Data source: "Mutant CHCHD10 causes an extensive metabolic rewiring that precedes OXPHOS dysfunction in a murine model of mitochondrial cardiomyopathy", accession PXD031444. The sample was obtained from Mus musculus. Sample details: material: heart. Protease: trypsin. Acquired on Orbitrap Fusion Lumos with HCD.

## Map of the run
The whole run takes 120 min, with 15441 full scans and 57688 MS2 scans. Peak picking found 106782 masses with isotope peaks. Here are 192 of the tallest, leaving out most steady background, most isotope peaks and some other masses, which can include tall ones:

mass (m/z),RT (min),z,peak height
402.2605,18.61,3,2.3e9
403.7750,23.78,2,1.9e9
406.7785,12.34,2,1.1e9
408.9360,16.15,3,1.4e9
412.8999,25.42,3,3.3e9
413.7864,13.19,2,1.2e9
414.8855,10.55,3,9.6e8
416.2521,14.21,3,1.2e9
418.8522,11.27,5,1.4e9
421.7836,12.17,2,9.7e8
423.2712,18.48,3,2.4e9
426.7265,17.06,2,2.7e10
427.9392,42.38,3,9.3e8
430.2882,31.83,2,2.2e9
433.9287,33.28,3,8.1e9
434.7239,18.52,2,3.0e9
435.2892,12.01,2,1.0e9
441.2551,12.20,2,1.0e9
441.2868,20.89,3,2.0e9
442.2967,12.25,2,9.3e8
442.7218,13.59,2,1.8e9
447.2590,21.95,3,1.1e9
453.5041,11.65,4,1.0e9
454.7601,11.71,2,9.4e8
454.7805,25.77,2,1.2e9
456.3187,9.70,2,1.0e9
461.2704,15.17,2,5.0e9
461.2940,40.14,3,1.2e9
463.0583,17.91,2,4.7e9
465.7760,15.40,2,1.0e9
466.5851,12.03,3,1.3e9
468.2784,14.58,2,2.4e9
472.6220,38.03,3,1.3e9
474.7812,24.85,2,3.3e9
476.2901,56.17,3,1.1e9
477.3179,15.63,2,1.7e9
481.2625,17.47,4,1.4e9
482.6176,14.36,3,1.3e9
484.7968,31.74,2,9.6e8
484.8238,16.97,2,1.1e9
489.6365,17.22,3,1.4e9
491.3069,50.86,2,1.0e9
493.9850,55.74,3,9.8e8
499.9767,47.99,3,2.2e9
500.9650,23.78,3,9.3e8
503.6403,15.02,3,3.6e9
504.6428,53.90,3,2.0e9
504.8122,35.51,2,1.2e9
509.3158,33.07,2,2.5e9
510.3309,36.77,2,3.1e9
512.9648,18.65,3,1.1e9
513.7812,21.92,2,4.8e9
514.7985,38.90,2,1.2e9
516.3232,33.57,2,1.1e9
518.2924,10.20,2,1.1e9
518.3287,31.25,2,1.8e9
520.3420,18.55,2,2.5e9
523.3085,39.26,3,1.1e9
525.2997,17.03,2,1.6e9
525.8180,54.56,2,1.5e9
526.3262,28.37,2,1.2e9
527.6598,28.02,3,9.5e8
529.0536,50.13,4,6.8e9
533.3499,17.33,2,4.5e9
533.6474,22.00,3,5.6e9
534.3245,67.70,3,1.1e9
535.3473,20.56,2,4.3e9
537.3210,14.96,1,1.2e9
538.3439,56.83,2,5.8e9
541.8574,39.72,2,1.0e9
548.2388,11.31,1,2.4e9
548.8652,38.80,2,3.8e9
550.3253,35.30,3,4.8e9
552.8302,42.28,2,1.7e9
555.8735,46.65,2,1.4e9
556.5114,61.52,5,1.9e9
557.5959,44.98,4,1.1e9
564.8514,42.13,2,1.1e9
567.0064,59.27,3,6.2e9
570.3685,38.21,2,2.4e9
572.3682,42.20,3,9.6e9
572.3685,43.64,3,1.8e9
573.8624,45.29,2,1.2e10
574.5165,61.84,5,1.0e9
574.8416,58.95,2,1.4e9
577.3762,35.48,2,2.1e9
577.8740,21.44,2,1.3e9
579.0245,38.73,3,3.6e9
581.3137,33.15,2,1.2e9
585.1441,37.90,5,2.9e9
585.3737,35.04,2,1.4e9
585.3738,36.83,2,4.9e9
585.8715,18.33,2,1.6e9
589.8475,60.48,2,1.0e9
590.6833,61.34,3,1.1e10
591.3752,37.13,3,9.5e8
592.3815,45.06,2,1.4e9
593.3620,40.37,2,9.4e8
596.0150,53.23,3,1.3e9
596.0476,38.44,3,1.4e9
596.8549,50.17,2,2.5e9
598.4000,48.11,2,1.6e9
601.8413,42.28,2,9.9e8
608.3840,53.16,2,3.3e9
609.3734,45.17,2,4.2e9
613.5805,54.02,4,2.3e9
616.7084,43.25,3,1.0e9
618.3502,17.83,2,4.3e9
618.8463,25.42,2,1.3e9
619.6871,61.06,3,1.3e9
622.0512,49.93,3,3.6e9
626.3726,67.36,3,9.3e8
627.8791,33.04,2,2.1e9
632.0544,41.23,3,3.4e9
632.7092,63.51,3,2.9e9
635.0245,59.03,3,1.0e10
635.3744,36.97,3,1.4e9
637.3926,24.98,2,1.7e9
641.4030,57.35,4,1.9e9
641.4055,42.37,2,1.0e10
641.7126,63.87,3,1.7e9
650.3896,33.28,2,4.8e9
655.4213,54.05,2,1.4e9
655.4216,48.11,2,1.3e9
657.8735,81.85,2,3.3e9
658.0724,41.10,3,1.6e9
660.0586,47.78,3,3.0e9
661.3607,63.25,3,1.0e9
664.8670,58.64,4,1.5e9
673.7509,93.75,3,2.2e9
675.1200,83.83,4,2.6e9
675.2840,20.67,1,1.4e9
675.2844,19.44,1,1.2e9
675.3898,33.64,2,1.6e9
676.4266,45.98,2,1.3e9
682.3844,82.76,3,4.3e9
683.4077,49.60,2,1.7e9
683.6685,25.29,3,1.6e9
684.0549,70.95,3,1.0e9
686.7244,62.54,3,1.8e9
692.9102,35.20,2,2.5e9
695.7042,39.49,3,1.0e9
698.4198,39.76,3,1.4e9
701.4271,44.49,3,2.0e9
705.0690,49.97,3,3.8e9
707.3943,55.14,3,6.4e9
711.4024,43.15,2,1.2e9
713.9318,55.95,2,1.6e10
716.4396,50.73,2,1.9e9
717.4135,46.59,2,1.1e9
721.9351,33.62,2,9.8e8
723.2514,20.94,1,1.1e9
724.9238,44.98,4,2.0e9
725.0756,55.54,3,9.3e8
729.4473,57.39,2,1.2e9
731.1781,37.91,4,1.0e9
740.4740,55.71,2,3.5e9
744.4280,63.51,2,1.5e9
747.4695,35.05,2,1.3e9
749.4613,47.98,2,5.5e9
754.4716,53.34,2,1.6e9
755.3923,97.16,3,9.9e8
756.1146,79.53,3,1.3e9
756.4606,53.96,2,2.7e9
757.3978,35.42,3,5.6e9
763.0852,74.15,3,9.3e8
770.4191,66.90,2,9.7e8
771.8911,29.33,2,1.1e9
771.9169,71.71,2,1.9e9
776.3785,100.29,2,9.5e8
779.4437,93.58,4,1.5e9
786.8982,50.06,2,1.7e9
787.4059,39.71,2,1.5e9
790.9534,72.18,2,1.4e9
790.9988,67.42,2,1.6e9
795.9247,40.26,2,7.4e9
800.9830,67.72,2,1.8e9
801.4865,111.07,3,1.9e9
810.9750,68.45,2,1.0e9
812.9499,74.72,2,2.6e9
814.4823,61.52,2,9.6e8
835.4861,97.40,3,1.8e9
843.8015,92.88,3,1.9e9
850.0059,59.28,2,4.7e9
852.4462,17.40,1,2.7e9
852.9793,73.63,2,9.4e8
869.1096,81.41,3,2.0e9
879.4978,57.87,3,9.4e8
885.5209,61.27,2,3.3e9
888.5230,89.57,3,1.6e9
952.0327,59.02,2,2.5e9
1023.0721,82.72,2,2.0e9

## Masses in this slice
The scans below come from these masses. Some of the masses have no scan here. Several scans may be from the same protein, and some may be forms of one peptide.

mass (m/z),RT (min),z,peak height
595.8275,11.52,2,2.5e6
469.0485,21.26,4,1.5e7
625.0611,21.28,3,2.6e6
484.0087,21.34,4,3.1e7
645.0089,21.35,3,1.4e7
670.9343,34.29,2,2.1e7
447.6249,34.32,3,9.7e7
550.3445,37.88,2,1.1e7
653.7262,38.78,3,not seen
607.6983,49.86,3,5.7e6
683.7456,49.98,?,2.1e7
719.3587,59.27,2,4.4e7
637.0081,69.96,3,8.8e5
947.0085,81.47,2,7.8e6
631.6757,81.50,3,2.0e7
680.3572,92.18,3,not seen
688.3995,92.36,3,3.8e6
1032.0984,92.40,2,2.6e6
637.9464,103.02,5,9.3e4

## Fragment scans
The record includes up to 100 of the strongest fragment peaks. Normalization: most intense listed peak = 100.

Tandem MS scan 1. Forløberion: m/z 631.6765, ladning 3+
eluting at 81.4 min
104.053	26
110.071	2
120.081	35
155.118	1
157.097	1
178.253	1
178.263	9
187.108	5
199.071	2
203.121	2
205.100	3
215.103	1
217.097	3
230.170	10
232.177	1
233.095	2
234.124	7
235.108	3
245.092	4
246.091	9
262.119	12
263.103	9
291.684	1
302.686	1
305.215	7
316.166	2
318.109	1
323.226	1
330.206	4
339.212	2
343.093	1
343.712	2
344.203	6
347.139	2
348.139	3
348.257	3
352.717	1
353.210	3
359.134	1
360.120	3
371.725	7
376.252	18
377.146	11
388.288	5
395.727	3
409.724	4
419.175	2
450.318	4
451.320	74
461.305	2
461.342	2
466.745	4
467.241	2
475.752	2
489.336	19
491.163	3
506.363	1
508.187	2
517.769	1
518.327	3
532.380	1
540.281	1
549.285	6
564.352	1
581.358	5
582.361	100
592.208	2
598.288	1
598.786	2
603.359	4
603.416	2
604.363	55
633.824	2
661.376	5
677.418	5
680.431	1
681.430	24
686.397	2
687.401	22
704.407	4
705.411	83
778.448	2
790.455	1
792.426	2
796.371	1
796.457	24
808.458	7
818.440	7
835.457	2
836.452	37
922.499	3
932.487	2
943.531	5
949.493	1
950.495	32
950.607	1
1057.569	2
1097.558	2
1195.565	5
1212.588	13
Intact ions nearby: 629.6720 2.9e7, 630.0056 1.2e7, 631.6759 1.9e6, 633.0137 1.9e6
Peak annotations:
451.32: y1 +K[+304.2071]
582.36: y2 +M
291.68: y2 2+
681.43: y3 +V
796.46: y4 +D
943.53: y5 +F
1057.57: y6 +N
376.25: b1 +[+304.2071]-A
489.34: b2 +L
604.36: b3 +D
705.41: b4 +T
836.45: b5 +M
950.50: b6 +N
1097.56: b7 +F
1212.59: b8 +D
564.35: y2-H2O
778.45: y4-H2O
687.40: b4-H2O
818.44: b5-H2O
932.49: b6-H2O
1195.57: b8-NH3
348.26: a1
461.34: a2
677.42: a4
808.46: a5
922.50: a6
187.11: internal DV-CO
205.10: internal TM-CO
215.10: internal DV
233.10: internal TM
234.12: internal NF-CO
235.11: internal FD-CO
246.09: internal MN
262.12: internal NF
263.10: internal FD
347.14: internal TMN
377.15: internal NFD
508.19: internal MNFD
104.05: immonium M
120.08: immonium F
305.22: cleaved tag
Leading candidate: [+304.2071]-ALDTMNFDVMK[+304.2071]
Confidence in the match: near certain
Not ruled out: none

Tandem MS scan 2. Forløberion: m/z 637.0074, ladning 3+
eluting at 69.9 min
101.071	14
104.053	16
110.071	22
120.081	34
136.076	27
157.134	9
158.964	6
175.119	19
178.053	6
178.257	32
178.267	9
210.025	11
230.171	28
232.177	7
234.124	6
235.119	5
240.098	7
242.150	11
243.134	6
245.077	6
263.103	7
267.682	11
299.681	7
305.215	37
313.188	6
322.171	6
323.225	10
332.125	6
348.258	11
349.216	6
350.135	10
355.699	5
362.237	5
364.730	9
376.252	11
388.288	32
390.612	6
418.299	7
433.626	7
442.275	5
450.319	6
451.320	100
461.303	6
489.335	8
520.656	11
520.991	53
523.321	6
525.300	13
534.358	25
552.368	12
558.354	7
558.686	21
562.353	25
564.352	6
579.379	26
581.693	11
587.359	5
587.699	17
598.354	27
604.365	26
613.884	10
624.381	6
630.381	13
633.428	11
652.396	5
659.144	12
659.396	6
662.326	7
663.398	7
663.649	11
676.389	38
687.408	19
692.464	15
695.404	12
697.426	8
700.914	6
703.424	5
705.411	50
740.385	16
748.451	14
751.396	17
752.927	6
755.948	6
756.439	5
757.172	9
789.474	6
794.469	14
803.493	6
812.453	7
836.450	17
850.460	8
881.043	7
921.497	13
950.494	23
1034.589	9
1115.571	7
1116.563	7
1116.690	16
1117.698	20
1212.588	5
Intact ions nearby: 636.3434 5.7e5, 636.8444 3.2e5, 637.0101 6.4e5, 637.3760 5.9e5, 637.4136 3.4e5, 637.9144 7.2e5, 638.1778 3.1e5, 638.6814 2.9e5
Against scan 1, this peptide measures about 15.99 Da heavier. Shared peaks include scan 1's b1, b2, b3, b4, b5, b6, b8 and y1. Shifted by that mass, divided by the ion's charge: that scan's y2 to 598.35, y2 2+ to 299.68, y3 to 697.43, y4 to 812.45.
Peak annotations:
451.32: y1 +K[+304.2071]
598.35: y2 +M[+15.9949]
299.68: y2 2+
697.43: y3 +V
349.22: y3 2+
812.45: y4 +D
376.25: b1 +[+304.2071]-A
489.34: b2 +L
604.37: b3 +D
705.41: b4 +T
836.45: b5 +M
950.49: b6 +N
1212.59: b8 +FD
534.36: y2-CH4SO
267.68: y2-CH4SO 2+
633.43: y3-CH4SO
748.45: y4-CH4SO
348.26: a1
104.05: immonium M
120.08: immonium F
305.22: cleaved tag
Leading candidate: [+304.2071]-ALDTMNFDVM[+15.9949]K[+304.2071]
Confidence in the match: near certain
Not ruled out: none
Further peaks fit a co-eluting peptide: [+304.2071]-GYPEVALHFVK[+304.2071]DEK[+304.2071]/4 at m/z 636.87, with b2 525.30, b4 751.40, b5 850.46, b6 921.50, b7 1034.59

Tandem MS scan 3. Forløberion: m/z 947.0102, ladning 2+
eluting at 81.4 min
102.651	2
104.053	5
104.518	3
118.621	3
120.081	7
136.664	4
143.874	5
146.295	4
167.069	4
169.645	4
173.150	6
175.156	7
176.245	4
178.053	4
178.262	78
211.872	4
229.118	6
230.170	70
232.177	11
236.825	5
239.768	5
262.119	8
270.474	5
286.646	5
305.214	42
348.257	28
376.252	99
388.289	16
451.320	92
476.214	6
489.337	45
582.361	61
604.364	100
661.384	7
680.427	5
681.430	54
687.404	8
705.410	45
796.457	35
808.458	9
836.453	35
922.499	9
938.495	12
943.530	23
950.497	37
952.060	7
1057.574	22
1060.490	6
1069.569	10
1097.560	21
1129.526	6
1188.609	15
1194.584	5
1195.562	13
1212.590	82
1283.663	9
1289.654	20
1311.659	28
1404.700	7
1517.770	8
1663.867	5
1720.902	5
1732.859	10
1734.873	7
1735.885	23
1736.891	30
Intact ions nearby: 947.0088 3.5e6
The same neutral mass as scan 1, in a different charge state and at about the same time. Recurring here: scan 1's b7, b8, y1, y2, y3, y4, y5 and y6.
Peak annotations:
451.32: y1 +K[+304.2071]
582.36: y2 +M
681.43: y3 +V
796.46: y4 +D
943.53: y5 +F
1057.57: y6 +N
1188.61: y7 +M
1289.65: y8 +T
1517.77: y10 +LD
376.25: b1 +[+304.2071]-A
489.34: b2 +L
604.36: b3 +D
705.41: b4 +T
836.45: b5 +M
950.50: b6 +N
1097.56: b7 +F
1212.59: b8 +D
1311.66: b9 +V
687.40: b4-H2O
1194.58: b8-H2O
1195.56: b8-NH3
348.26: a1
808.46: a5
922.50: a6
1069.57: a7
1283.66: a9
938.50: precursor-NH3 2+
229.12: internal LD
262.12: internal NF
476.21: internal NFDV
104.05: immonium M
120.08: immonium F
305.21: cleaved tag
Leading candidate: [+304.2071]-ALDTMNFDVMK[+304.2071]
Confidence in the match: near certain
Not ruled out: none

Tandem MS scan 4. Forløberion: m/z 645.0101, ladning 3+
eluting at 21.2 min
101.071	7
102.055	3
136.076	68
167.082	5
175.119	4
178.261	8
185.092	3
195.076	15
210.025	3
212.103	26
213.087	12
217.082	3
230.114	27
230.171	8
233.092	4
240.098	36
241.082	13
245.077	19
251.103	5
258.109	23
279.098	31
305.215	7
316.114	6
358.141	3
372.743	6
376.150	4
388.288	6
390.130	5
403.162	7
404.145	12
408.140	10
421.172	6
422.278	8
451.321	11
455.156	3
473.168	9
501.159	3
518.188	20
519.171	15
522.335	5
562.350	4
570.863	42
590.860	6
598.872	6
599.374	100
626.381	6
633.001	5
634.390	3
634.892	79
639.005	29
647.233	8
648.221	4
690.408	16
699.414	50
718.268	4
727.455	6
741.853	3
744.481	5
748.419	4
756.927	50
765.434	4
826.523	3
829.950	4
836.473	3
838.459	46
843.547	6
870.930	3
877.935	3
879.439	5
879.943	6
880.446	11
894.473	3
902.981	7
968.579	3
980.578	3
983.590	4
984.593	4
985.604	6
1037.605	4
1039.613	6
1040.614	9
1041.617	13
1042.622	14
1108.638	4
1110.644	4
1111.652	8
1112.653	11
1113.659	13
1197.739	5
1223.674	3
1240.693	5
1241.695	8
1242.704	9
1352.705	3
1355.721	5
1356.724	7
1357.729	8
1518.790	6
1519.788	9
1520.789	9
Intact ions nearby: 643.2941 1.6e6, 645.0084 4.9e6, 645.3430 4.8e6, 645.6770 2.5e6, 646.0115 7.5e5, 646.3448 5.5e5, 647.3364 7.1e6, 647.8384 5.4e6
Peak annotations:
451.32: y1 +K[+304.2071]
744.48: y3 +HR
372.74: y3 2+
843.55: y4 +V
422.28: y4 2+
522.34: y6 2+ +SI
570.86: y7 2+ +P
1197.74: y8 +G
599.37: y8 2+
634.89: y9 2+ +A
699.41: y10 2+ +E
756.93: y11 2+ +D
838.46: y12 2+ +Y
902.98: y13 2+ +E
258.11: b2 +QE
421.17: b3 +Y
741.85: b13 2+
727.46: y3-NH3
826.52: y4-NH3
562.35: y7-NH3 2+
590.86: y8-NH3 2+
626.38: y9-NH3 2+
690.41: y10-H2O 2+
748.42: y11-NH3 2+
829.95: y12-NH3 2+
894.47: y13-NH3 2+
240.10: b2-H2O
241.08: b2-NH3
403.16: b3-H2O
404.15: b3-NH3
518.19: b4-H2O
519.17: b4-NH3
647.23: b5-H2O
648.22: b5-NH3
718.27: b6-H2O
101.07: a1
230.11: a2
639.01: precursor-H2O 3+
167.08: internal PS-H2O
185.09: internal PS
217.08: internal DE-CO
245.08: internal DE
251.10: internal YD-CO
279.10: internal YD
316.11: internal DEA
390.13: internal EYD-H2O
408.14: internal EYD
102.06: immonium E
136.08: immonium Y
305.22: cleaved tag
Leading candidate: QEYDEAGPSIVHRK[+304.2071]
Confidence in the match: near certain
Not ruled out: none

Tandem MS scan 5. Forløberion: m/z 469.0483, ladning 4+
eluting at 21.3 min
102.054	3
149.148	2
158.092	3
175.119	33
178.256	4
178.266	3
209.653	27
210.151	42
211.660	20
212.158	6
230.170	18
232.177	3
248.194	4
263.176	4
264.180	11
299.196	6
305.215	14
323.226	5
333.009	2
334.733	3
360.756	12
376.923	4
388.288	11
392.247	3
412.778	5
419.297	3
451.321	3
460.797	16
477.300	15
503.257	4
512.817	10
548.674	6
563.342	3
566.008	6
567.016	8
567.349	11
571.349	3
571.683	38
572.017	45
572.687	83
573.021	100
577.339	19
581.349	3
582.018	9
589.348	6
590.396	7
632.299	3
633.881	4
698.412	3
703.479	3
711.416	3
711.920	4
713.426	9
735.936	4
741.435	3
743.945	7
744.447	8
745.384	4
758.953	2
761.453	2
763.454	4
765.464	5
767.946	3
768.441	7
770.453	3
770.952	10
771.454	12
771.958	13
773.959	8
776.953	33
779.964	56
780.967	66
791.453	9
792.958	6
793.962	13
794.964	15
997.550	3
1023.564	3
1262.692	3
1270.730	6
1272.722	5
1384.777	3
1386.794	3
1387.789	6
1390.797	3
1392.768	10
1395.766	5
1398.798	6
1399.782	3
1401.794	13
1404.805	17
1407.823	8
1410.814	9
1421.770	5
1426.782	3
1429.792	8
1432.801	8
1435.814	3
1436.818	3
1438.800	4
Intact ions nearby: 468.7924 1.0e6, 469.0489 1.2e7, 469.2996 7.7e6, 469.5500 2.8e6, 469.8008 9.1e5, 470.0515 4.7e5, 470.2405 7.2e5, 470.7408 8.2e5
Peak annotations:
175.12: y1 +R
360.76: y3 2+ +IK[+304.2071]
460.80: y5 2+ +AE
392.25: b1 +[+304.2071]-S
412.78: b2 2+ +K[+304.2071]
477.30: b3 2+ +E
512.82: b4 2+ +A
577.34: b5 2+ +E
633.88: b6 2+ +I
158.09: y1-NH3
590.40: y2-NH3
703.48: y3-NH3
102.05: immonium E
305.22: cleaved tag
Leading candidate: [+304.2071]-SK[+304.2071]EAEIK[+304.2071]R
Confidence in the match: very likely
Not ruled out: none

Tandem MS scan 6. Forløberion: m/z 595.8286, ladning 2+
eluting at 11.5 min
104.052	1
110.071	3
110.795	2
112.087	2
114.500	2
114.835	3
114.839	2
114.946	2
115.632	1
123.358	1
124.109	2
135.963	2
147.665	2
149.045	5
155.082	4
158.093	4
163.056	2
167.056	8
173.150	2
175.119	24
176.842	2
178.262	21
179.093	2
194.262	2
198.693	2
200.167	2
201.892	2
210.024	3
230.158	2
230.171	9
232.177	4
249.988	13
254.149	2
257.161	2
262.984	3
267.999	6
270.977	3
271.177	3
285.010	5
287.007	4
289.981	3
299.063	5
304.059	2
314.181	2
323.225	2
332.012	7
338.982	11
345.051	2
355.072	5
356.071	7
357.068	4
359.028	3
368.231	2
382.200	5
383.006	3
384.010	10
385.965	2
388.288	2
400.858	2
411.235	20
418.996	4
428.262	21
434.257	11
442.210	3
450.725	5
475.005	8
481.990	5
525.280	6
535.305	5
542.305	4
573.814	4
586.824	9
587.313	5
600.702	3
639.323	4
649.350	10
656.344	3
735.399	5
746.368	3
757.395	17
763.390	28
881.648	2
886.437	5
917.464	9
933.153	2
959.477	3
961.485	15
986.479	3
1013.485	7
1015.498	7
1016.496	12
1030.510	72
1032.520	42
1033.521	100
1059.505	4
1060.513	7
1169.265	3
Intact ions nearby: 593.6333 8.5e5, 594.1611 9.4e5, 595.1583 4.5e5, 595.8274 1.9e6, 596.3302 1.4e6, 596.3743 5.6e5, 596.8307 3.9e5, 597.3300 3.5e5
Peak annotations:
175.12: y1 +R
428.26: y4 +PGV
542.31: y5 +N
656.34: y6 +N
757.40: y7 +T
434.26: b1 +[+304.2071]-E
535.31: b2 +T
649.35: b3 +N
763.39: b4 +N
917.46: b6 +PG
158.09: y1-NH3
257.16: y2-NH3
314.18: y3-NH3
411.24: y4-NH3
525.28: y5-NH3
639.32: y6-NH3
746.37: b4-NH3
735.40: a4
586.82: precursor-H2O 2+
587.31: precursor-NH3 2+
254.15: internal PGV
112.09: immonium R-NH3
Leading candidate: [+304.2071]-ETNNPGVR
Confidence in the match: near certain
Not ruled out: none

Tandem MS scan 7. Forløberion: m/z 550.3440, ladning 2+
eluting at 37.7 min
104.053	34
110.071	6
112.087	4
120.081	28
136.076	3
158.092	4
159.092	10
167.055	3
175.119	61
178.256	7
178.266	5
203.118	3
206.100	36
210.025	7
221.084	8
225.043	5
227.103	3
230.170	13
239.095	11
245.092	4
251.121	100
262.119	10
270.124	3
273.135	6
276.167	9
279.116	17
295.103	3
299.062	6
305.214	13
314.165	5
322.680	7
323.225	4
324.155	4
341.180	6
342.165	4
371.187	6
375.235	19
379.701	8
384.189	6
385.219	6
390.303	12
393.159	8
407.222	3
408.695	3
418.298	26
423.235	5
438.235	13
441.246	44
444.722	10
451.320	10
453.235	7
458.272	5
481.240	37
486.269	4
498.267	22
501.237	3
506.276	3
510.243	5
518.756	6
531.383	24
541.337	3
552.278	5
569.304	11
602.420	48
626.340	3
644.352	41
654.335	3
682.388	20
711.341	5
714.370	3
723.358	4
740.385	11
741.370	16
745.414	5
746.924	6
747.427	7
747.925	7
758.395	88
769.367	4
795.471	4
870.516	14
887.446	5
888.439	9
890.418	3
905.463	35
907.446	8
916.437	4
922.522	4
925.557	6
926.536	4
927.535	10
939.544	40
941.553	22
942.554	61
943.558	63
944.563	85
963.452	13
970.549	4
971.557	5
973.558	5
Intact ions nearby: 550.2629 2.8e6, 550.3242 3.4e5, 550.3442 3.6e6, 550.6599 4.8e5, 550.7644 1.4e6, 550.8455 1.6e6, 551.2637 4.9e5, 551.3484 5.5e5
Peak annotations:
175.12: y1 +R
498.27: y4 +PPE
569.30: y5 +A
682.39: y6 +I
418.30: b1 +[+304.2071]-I
531.38: b2 +I
602.42: b3 +A
158.09: y1-NH3
384.19: y3-NH3
481.24: y4-NH3
552.28: y5-NH3
390.30: a1
541.34: precursor-H2O 2+
112.09: immonium R-NH3
305.21: cleaved tag
Leading candidate: [+304.2071]-IIAPPER
Confidence in the match: very likely
Not ruled out: none

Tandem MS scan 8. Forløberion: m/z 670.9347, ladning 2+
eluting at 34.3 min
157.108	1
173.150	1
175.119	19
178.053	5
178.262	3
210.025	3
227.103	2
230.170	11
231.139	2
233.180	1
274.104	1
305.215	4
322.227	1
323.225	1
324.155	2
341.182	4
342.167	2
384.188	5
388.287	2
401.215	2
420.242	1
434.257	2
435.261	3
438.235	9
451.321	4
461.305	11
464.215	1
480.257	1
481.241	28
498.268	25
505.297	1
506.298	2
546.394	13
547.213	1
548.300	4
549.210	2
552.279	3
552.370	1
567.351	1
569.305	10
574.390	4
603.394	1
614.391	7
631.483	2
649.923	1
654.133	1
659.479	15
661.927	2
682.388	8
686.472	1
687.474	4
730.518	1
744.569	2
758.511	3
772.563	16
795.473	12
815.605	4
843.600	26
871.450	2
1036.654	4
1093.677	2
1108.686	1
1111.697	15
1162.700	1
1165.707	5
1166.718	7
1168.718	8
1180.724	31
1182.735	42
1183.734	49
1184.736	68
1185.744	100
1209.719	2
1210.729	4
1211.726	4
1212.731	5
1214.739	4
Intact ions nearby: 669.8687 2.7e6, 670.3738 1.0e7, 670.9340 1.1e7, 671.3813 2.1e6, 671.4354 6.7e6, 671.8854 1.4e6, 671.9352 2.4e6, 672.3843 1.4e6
Relative to scan 7, the neutral mass is about 241.18 Da heavier. The peaks in common include scan 7's y1, y4, y5 and y6. Shifted by that mass: that scan's b1 to 659.48 (b3 here), b2 to 772.56 (b4 here), b3 to 843.60 (b5 here).
Peak annotations:
175.12: y1 +R
401.22: y3 +PE
498.27: y4 +P
569.31: y5 +A
682.39: y6 +I
795.47: y7 +I
614.39: y8 2+ +K[+304.2071]
546.39: b2 +IK[+304.2071]
659.48: b3 +I
772.56: b4 +I
843.60: b5 +A
157.11: y1-H2O
384.19: y3-NH3
480.26: y4-H2O
481.24: y4-NH3
552.28: y5-NH3
631.48: a3
744.57: a4
815.61: a5
661.93: precursor-H2O 2+
324.16: internal PPE
730.52: internal K[+304.2071]IIA
305.22: cleaved tag
Leading candidate: IK[+304.2071]IIAPPER
Confidence in the match: near certain
Not ruled out: none

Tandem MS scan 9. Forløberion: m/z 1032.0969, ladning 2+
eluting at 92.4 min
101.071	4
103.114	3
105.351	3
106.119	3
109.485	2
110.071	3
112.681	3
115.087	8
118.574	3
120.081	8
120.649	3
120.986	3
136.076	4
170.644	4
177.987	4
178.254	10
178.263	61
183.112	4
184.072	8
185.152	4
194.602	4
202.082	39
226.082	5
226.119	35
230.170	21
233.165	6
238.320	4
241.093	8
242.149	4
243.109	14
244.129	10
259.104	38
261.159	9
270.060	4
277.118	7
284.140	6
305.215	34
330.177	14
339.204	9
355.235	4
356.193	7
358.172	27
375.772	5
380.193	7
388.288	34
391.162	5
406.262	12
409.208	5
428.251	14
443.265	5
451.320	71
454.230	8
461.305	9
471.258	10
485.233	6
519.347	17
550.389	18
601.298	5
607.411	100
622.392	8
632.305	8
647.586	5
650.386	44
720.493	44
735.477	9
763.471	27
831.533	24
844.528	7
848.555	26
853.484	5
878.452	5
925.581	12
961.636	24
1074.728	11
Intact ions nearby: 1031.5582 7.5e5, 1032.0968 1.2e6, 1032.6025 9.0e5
Peak annotations:
451.32: y1 +K[+304.2071]
550.39: y2 +V
607.41: y3 +G
720.49: y4 +I
848.56: y5 +Q
961.64: y6 +L
1074.73: y7 +L
202.08: b2 +NS
259.10: b3 +G
358.17: b4 +V
471.26: b5 +L
831.53: y5-NH3
184.07: b2-H2O
241.09: b3-H2O
454.23: b5-NH3
601.30: b6-NH3
330.18: a4
443.27: a5
226.12: internal SGV-H2O
233.17: internal LF-CO
242.15: internal QL
243.11: internal NQ
244.13: internal SGV
261.16: internal LF
277.12: internal FE
355.24: internal QLL
356.19: internal NQL
391.16: internal FEN
485.23: internal ENQL
101.07: immonium Q
120.08: immonium F
305.22: cleaved tag
Leading candidate: NSGVLFENQLLQIGVK[+304.2071]
Confidence in the match: near certain
Not ruled out: none

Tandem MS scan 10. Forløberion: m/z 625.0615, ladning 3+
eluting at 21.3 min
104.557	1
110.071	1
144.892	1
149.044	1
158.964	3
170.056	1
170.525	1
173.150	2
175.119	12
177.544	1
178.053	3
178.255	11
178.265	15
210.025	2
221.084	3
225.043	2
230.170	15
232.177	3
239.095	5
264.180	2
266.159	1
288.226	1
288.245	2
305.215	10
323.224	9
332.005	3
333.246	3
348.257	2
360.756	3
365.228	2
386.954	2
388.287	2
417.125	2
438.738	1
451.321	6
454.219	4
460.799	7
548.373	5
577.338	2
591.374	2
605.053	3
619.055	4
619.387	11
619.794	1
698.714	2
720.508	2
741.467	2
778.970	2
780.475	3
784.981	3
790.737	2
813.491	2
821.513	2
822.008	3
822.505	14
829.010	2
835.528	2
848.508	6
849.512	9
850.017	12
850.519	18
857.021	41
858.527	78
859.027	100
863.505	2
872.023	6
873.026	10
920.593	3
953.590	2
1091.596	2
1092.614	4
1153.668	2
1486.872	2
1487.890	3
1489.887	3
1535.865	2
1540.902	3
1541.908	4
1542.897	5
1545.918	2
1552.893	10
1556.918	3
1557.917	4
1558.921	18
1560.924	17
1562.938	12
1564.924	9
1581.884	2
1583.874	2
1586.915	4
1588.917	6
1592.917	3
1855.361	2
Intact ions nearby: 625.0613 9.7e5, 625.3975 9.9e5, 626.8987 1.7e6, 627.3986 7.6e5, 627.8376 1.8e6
Same neutral mass as scan 5, in a different charge state and at about the same time. The peaks in common include that scan's b5 2+, y1, y3 2+ and y5 2+.
Peak annotations:
175.12: y1 +R
720.51: y3 +IK[+304.2071]
360.76: y3 2+
920.59: y5 +AE
460.80: y5 2+
741.47: y7 2+ +K[+304.2071]E
953.59: b3 +[+304.2071]-SK[+304.2071]E
1153.67: b5 +AE
577.34: b5 2+
619.06: precursor-H2O 3+
619.39: precursor-NH3 3+
305.22: cleaved tag
Leading candidate: [+304.2071]-SK[+304.2071]EAEIK[+304.2071]R
Confidence in the match: very likely
Not ruled out: none

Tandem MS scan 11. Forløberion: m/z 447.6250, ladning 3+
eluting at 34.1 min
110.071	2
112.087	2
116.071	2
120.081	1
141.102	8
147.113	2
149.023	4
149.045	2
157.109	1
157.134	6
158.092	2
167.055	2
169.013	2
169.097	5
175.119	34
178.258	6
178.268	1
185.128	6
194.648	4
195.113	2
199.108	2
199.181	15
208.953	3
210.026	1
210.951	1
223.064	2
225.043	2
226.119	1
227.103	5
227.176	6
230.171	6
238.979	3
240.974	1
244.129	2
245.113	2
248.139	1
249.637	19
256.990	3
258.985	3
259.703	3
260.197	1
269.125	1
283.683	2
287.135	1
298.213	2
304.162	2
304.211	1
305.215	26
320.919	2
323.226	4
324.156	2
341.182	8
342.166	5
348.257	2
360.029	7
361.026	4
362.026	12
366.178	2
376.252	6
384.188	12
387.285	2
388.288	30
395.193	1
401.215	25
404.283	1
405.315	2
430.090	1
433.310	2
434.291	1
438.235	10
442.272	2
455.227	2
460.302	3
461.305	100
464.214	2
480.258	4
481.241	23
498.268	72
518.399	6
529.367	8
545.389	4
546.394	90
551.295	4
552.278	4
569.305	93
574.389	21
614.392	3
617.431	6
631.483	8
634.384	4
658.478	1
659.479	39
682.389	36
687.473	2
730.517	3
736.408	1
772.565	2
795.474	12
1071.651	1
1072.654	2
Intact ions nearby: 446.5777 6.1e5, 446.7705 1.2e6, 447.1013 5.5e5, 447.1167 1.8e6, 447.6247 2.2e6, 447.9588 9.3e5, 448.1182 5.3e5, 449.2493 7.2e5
The same neutral mass as scan 8, at another charge and at about the same time. Recurring here: that scan's b4, y1, y3, y4, y5, y6, y7 and y8 2+.
Peak annotations:
175.12: y1 +R
304.16: y2 +E
401.22: y3 +P
498.27: y4 +P
249.64: y4 2+
569.31: y5 +A
682.39: y6 +I
795.47: y7 +I
614.39: y8 2+ +K[+304.2071]
546.39: b2 +IK[+304.2071]
659.48: b3 +I
772.57: b4 +I
157.11: y1-H2O
158.09: y1-NH3
287.14: y2-NH3
384.19: y3-NH3
480.26: y4-H2O
481.24: y4-NH3
551.30: y5-H2O
552.28: y5-NH3
529.37: b2-NH3
518.40: a2
631.48: a3
141.10: internal AP-CO
157.13: internal IA-CO
169.10: internal AP
185.13: internal IA
195.11: internal PP
199.11: internal PE-CO
199.18: internal II-CO
227.10: internal PE
227.18: internal II
298.21: internal IIA
324.16: internal PPE
395.19: internal APPE
730.52: internal K[+304.2071]IIA
112.09: immonium R-NH3
305.22: cleaved tag
Leading candidate: IK[+304.2071]IIAPPER
Confidence in the match: near certain
Not ruled out: none

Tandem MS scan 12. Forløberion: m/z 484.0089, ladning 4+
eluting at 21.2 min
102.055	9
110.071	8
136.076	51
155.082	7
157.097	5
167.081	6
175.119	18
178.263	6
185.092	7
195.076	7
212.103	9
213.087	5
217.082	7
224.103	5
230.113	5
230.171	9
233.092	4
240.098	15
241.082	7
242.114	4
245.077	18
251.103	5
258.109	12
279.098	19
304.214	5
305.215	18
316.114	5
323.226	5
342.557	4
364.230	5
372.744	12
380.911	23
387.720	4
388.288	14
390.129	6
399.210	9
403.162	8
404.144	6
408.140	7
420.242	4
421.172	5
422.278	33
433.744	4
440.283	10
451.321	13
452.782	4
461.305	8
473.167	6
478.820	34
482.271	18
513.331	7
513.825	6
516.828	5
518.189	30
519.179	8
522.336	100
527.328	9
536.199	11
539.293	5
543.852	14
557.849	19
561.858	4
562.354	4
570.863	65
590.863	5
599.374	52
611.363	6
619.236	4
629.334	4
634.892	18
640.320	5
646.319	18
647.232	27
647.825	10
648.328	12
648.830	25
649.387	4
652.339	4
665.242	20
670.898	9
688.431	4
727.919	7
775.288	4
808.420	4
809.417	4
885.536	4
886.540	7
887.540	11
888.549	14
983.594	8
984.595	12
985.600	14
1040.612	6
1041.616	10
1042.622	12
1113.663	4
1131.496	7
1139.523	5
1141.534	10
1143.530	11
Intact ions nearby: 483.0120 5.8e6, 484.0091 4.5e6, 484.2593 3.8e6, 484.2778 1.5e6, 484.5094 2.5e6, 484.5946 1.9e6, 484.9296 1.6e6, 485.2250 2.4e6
Same neutral mass as scan 4, at another charge and at about the same time. Shared peaks include that scan's b3, y1, y3 2+, y4 2+, y6 2+, y7 2+, y8 2+ and y9 2+.
Peak annotations:
451.32: y1 +K[+304.2071]
304.21: y2 2+ +R
372.74: y3 2+ +H
422.28: y4 2+ +V
478.82: y5 2+ +I
522.34: y6 2+ +S
570.86: y7 2+ +P
380.91: y7 3+
599.37: y8 2+ +G
634.89: y9 2+ +A
258.11: b2 +QE
421.17: b3 +Y
536.20: b4 +D
665.24: b5 +E
364.23: y3-NH3 2+
513.33: y6-H2O 2+
513.83: y6-NH3 2+
561.86: y7-H2O 2+
562.35: y7-NH3 2+
590.86: y8-NH3 2+
240.10: b2-H2O
241.08: b2-NH3
403.16: b3-H2O
404.14: b3-NH3
518.19: b4-H2O
647.23: b5-H2O
775.29: b7-H2O
230.11: a2
155.08: internal GP
157.10: internal PS-CO
167.08: internal PS-H2O
185.09: internal PS
217.08: internal DE-CO
224.10: internal GPS-H2O
242.11: internal GPS
245.08: internal DE
251.10: internal YD-CO
279.10: internal YD
316.11: internal DEA
390.13: internal EYD-H2O
408.14: internal EYD
102.06: immonium E
110.07: immonium H
136.08: immonium Y
305.22: cleaved tag
Leading candidate: QEYDEAGPSIVHRK[+304.2071]
Confidence in the match: near certain
Not ruled out: none

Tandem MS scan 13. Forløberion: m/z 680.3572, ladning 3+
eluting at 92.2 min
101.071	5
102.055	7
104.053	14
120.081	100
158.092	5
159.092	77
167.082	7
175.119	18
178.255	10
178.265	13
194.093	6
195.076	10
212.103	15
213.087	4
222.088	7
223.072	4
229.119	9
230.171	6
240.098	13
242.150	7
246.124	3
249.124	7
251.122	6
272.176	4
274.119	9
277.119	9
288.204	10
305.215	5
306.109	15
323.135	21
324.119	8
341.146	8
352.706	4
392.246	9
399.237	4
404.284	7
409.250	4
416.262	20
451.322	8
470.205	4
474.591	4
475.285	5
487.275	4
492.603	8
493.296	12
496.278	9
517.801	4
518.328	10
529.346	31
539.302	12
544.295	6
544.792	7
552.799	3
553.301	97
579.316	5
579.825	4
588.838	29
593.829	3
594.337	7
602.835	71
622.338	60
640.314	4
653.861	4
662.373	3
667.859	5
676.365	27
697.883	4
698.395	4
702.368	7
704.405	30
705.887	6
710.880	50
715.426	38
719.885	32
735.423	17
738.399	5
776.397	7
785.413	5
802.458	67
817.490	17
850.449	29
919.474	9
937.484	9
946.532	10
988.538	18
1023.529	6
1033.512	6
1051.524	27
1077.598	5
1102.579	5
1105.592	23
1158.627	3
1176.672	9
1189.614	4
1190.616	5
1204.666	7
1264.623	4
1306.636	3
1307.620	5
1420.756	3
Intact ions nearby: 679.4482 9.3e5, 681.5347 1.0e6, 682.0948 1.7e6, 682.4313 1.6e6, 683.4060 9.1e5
Peak annotations:
175.12: y1 +R
288.20: y2 +L
416.26: y3 +Q
529.35: y4 +L
715.43: y5 +W
802.46: y6 +S
988.54: y7 +W
1102.58: y8 +N
1189.61: y9 +S
392.25: b1 +[+304.2071]-S
493.30: b2 +T
622.34: b3 +E
735.42: b4 +L
850.45: b5 +D
937.48: b6 +S
1051.52: b7 +N
158.09: y1-NH3
399.24: y3-NH3
698.40: y5-NH3
475.29: b2-H2O
919.47: b6-H2O
1033.51: b7-H2O
1306.64: b9-H2O
1307.62: b9-NH3
594.34: a3
1023.53: a7
101.07: immonium Q
102.06: immonium E
159.09: immonium W
305.22: cleaved tag
1190.62: y9 13C
Leading candidate: [+304.2071]-STELDSNWSWLQLR
Confidence in the match: near certain
Not ruled out: none

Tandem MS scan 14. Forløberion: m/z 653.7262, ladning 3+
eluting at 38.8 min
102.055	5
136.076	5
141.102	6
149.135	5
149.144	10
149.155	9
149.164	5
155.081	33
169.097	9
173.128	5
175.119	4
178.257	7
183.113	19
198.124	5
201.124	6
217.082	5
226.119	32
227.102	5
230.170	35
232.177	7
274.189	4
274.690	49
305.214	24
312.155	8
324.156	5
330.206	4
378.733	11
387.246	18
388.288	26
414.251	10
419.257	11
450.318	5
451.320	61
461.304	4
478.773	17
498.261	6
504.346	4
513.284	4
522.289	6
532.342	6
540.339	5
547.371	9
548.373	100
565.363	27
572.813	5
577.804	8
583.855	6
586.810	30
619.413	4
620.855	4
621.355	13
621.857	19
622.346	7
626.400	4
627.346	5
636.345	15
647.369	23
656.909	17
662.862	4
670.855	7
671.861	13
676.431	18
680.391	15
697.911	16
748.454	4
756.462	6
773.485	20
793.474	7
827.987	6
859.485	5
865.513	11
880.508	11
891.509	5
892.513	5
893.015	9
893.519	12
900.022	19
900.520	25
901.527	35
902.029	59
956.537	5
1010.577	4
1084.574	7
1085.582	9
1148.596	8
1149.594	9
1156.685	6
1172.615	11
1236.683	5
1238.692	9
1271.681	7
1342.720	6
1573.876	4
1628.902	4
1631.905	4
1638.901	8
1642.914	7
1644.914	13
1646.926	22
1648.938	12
Peak annotations:
451.32: y1 +K[+304.2071]
565.36: y2 +N
680.39: y3 +D
793.47: y4 +I
880.51: y5 +S
656.91: y6 2+ +K[+304.2071]
419.26: b1 +[+304.2071]-N
532.34: b2 +L
647.37: b3 +D
540.34: b4 2+ +K[+304.2071]
583.86: b5 2+ +S
697.91: b7 2+ +ID
504.35: a2
305.21: cleaved tag
Leading candidate: [+304.2071]-NLDK[+304.2071]SIDNK[+304.2071]
Confidence in the match: near certain
Not ruled out: none

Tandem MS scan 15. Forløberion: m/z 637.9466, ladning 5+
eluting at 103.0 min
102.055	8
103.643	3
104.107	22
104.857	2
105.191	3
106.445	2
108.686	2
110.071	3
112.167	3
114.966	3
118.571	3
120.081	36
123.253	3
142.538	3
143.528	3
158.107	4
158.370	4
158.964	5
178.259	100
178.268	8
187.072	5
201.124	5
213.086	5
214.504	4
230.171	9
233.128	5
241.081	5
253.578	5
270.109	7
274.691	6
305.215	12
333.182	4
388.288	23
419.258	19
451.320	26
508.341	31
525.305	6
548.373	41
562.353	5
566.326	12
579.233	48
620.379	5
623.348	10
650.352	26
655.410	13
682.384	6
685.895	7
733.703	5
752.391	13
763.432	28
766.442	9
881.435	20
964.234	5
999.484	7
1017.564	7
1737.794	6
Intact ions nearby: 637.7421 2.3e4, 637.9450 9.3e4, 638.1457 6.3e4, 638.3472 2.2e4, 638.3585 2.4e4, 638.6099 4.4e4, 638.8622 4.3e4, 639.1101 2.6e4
Peak annotations:
451.32: y1 +K[+304.2071]
508.34: y2 +G
655.41: y3 +F
1017.56: y6 +FSQ
419.26: b1 +[+304.2071]-N
566.33: b2 +F
623.35: b3 +G
752.39: b4 +E
881.44: b5 +E
766.44: y4-NH3
102.06: immonium E
120.08: immonium F
305.22: cleaved tag
Leading candidate: [+304.2071]-NFGEEVDDGNLK[+304.2071]ELFSQFGK[+304.2071]
Confidence in the match: very likely
Not ruled out: none

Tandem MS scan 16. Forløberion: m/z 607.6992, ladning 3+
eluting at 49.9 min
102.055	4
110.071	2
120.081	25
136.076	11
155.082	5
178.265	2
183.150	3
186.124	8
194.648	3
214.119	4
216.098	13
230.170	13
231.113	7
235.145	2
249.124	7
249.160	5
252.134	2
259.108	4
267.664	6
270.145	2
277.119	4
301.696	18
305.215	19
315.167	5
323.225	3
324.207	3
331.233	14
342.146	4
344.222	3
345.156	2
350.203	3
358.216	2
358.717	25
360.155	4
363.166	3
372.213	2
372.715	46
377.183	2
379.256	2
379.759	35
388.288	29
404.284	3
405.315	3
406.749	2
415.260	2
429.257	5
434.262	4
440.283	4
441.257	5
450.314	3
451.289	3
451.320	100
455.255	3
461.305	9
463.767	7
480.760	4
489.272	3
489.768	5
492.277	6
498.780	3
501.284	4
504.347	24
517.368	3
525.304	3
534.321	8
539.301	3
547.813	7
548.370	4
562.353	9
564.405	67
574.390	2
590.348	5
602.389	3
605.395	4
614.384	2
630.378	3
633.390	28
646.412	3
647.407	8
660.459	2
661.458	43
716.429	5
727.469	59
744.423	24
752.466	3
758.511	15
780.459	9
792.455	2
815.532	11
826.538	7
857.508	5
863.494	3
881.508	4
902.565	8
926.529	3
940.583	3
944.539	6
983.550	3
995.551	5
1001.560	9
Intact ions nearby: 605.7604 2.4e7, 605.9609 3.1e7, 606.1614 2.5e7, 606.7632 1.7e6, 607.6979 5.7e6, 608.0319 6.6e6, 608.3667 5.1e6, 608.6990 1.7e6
Peak annotations:
451.32: y1 +K[+304.2071]
564.41: y2 +I
727.47: y3 +Y
826.54: y4 +V
940.58: y5 +N
504.35: b2 +AK[+304.2071]
633.39: b3 +E
780.46: b4 +F
881.51: b5 +T
441.26: b5 2+
995.55: b6 +N
547.81: b7 2+ +V
863.49: b5-H2O
489.27: b6-H2O 2+
489.77: b6-NH3 2+
539.30: b7-NH3 2+
605.40: a3
752.47: a4
315.17: internal TNV
345.16: internal FTN-H2O
363.17: internal FTN
377.18: internal NVY
102.06: immonium E
120.08: immonium F
136.08: immonium Y
305.22: cleaved tag
Leading candidate: AK[+304.2071]EFTNVYIK[+304.2071]
Confidence in the match: near certain
Not ruled out: none

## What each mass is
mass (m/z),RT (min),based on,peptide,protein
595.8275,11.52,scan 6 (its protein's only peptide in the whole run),[+304.2071]-ETNNPGVR,Smpdl3a (rests on one peptide)
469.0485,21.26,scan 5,[+304.2071]-SK[+304.2071]EAEIK[+304.2071]R,Ap2a1 (or a close relative)
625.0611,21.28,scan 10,[+304.2071]-SK[+304.2071]EAEIK[+304.2071]R,Ap2a1 (or a close relative)
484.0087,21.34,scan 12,QEYDEAGPSIVHRK[+304.2071],Acta2 (or a close relative)
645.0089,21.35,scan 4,QEYDEAGPSIVHRK[+304.2071],Acta2 (or a close relative)
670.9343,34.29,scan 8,IK[+304.2071]IIAPPER,Acta2 (or a close relative)
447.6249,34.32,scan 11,IK[+304.2071]IIAPPER,Acta2 (or a close relative)
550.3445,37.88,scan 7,[+304.2071]-IIAPPER,Acta2 (or a close relative)
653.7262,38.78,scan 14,[+304.2071]-NLDK[+304.2071]SIDNK[+304.2071],Pabpc4
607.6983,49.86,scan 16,AK[+304.2071]EFTNVYIK[+304.2071],Pabpc4
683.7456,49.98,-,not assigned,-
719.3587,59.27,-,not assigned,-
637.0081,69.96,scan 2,[+304.2071]-ALDTMNFDVM[+15.9949]K[+304.2071],Pabpc4
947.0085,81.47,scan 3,[+304.2071]-ALDTMNFDVMK[+304.2071],Pabpc4
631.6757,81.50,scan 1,[+304.2071]-ALDTMNFDVMK[+304.2071],Pabpc4
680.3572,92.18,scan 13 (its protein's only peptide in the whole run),[+304.2071]-STELDSNWSWLQLR,Arfgap2 (rests on one peptide)
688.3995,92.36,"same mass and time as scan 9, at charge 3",NSGVLFENQLLQIGVK[+304.2071],Ap2a1
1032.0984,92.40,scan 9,NSGVLFENQLLQIGVK[+304.2071],Ap2a1
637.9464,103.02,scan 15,[+304.2071]-NFGEEVDDGNLK[+304.2071]ELFSQFGK[+304.2071],Pabpc4

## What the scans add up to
- Scans 1, 2, 3, 14, 15 and 16: 4 peptides of Polyadenylate-binding protein (Pabpc4, Q6PHQ9). These scans cover residues 68-78, 105-113 and 187-216 of its 660 residues.
- Scans 4, 7, 8, 11 and 12: 3 peptides of Actin, aortic smooth muscle (Acta2, P62737). These scans cover residues 329-337 and 362-375 of its 377 residues. Each could also come from a close relative.
- Scans 5, 9 and 10: 2 peptides of AP-2 complex subunit alpha-1 (Ap2a1, P17426). These scans cover residues 25-32 and 751-766 of its 977 residues. 1 of the peptides could also come from a close relative.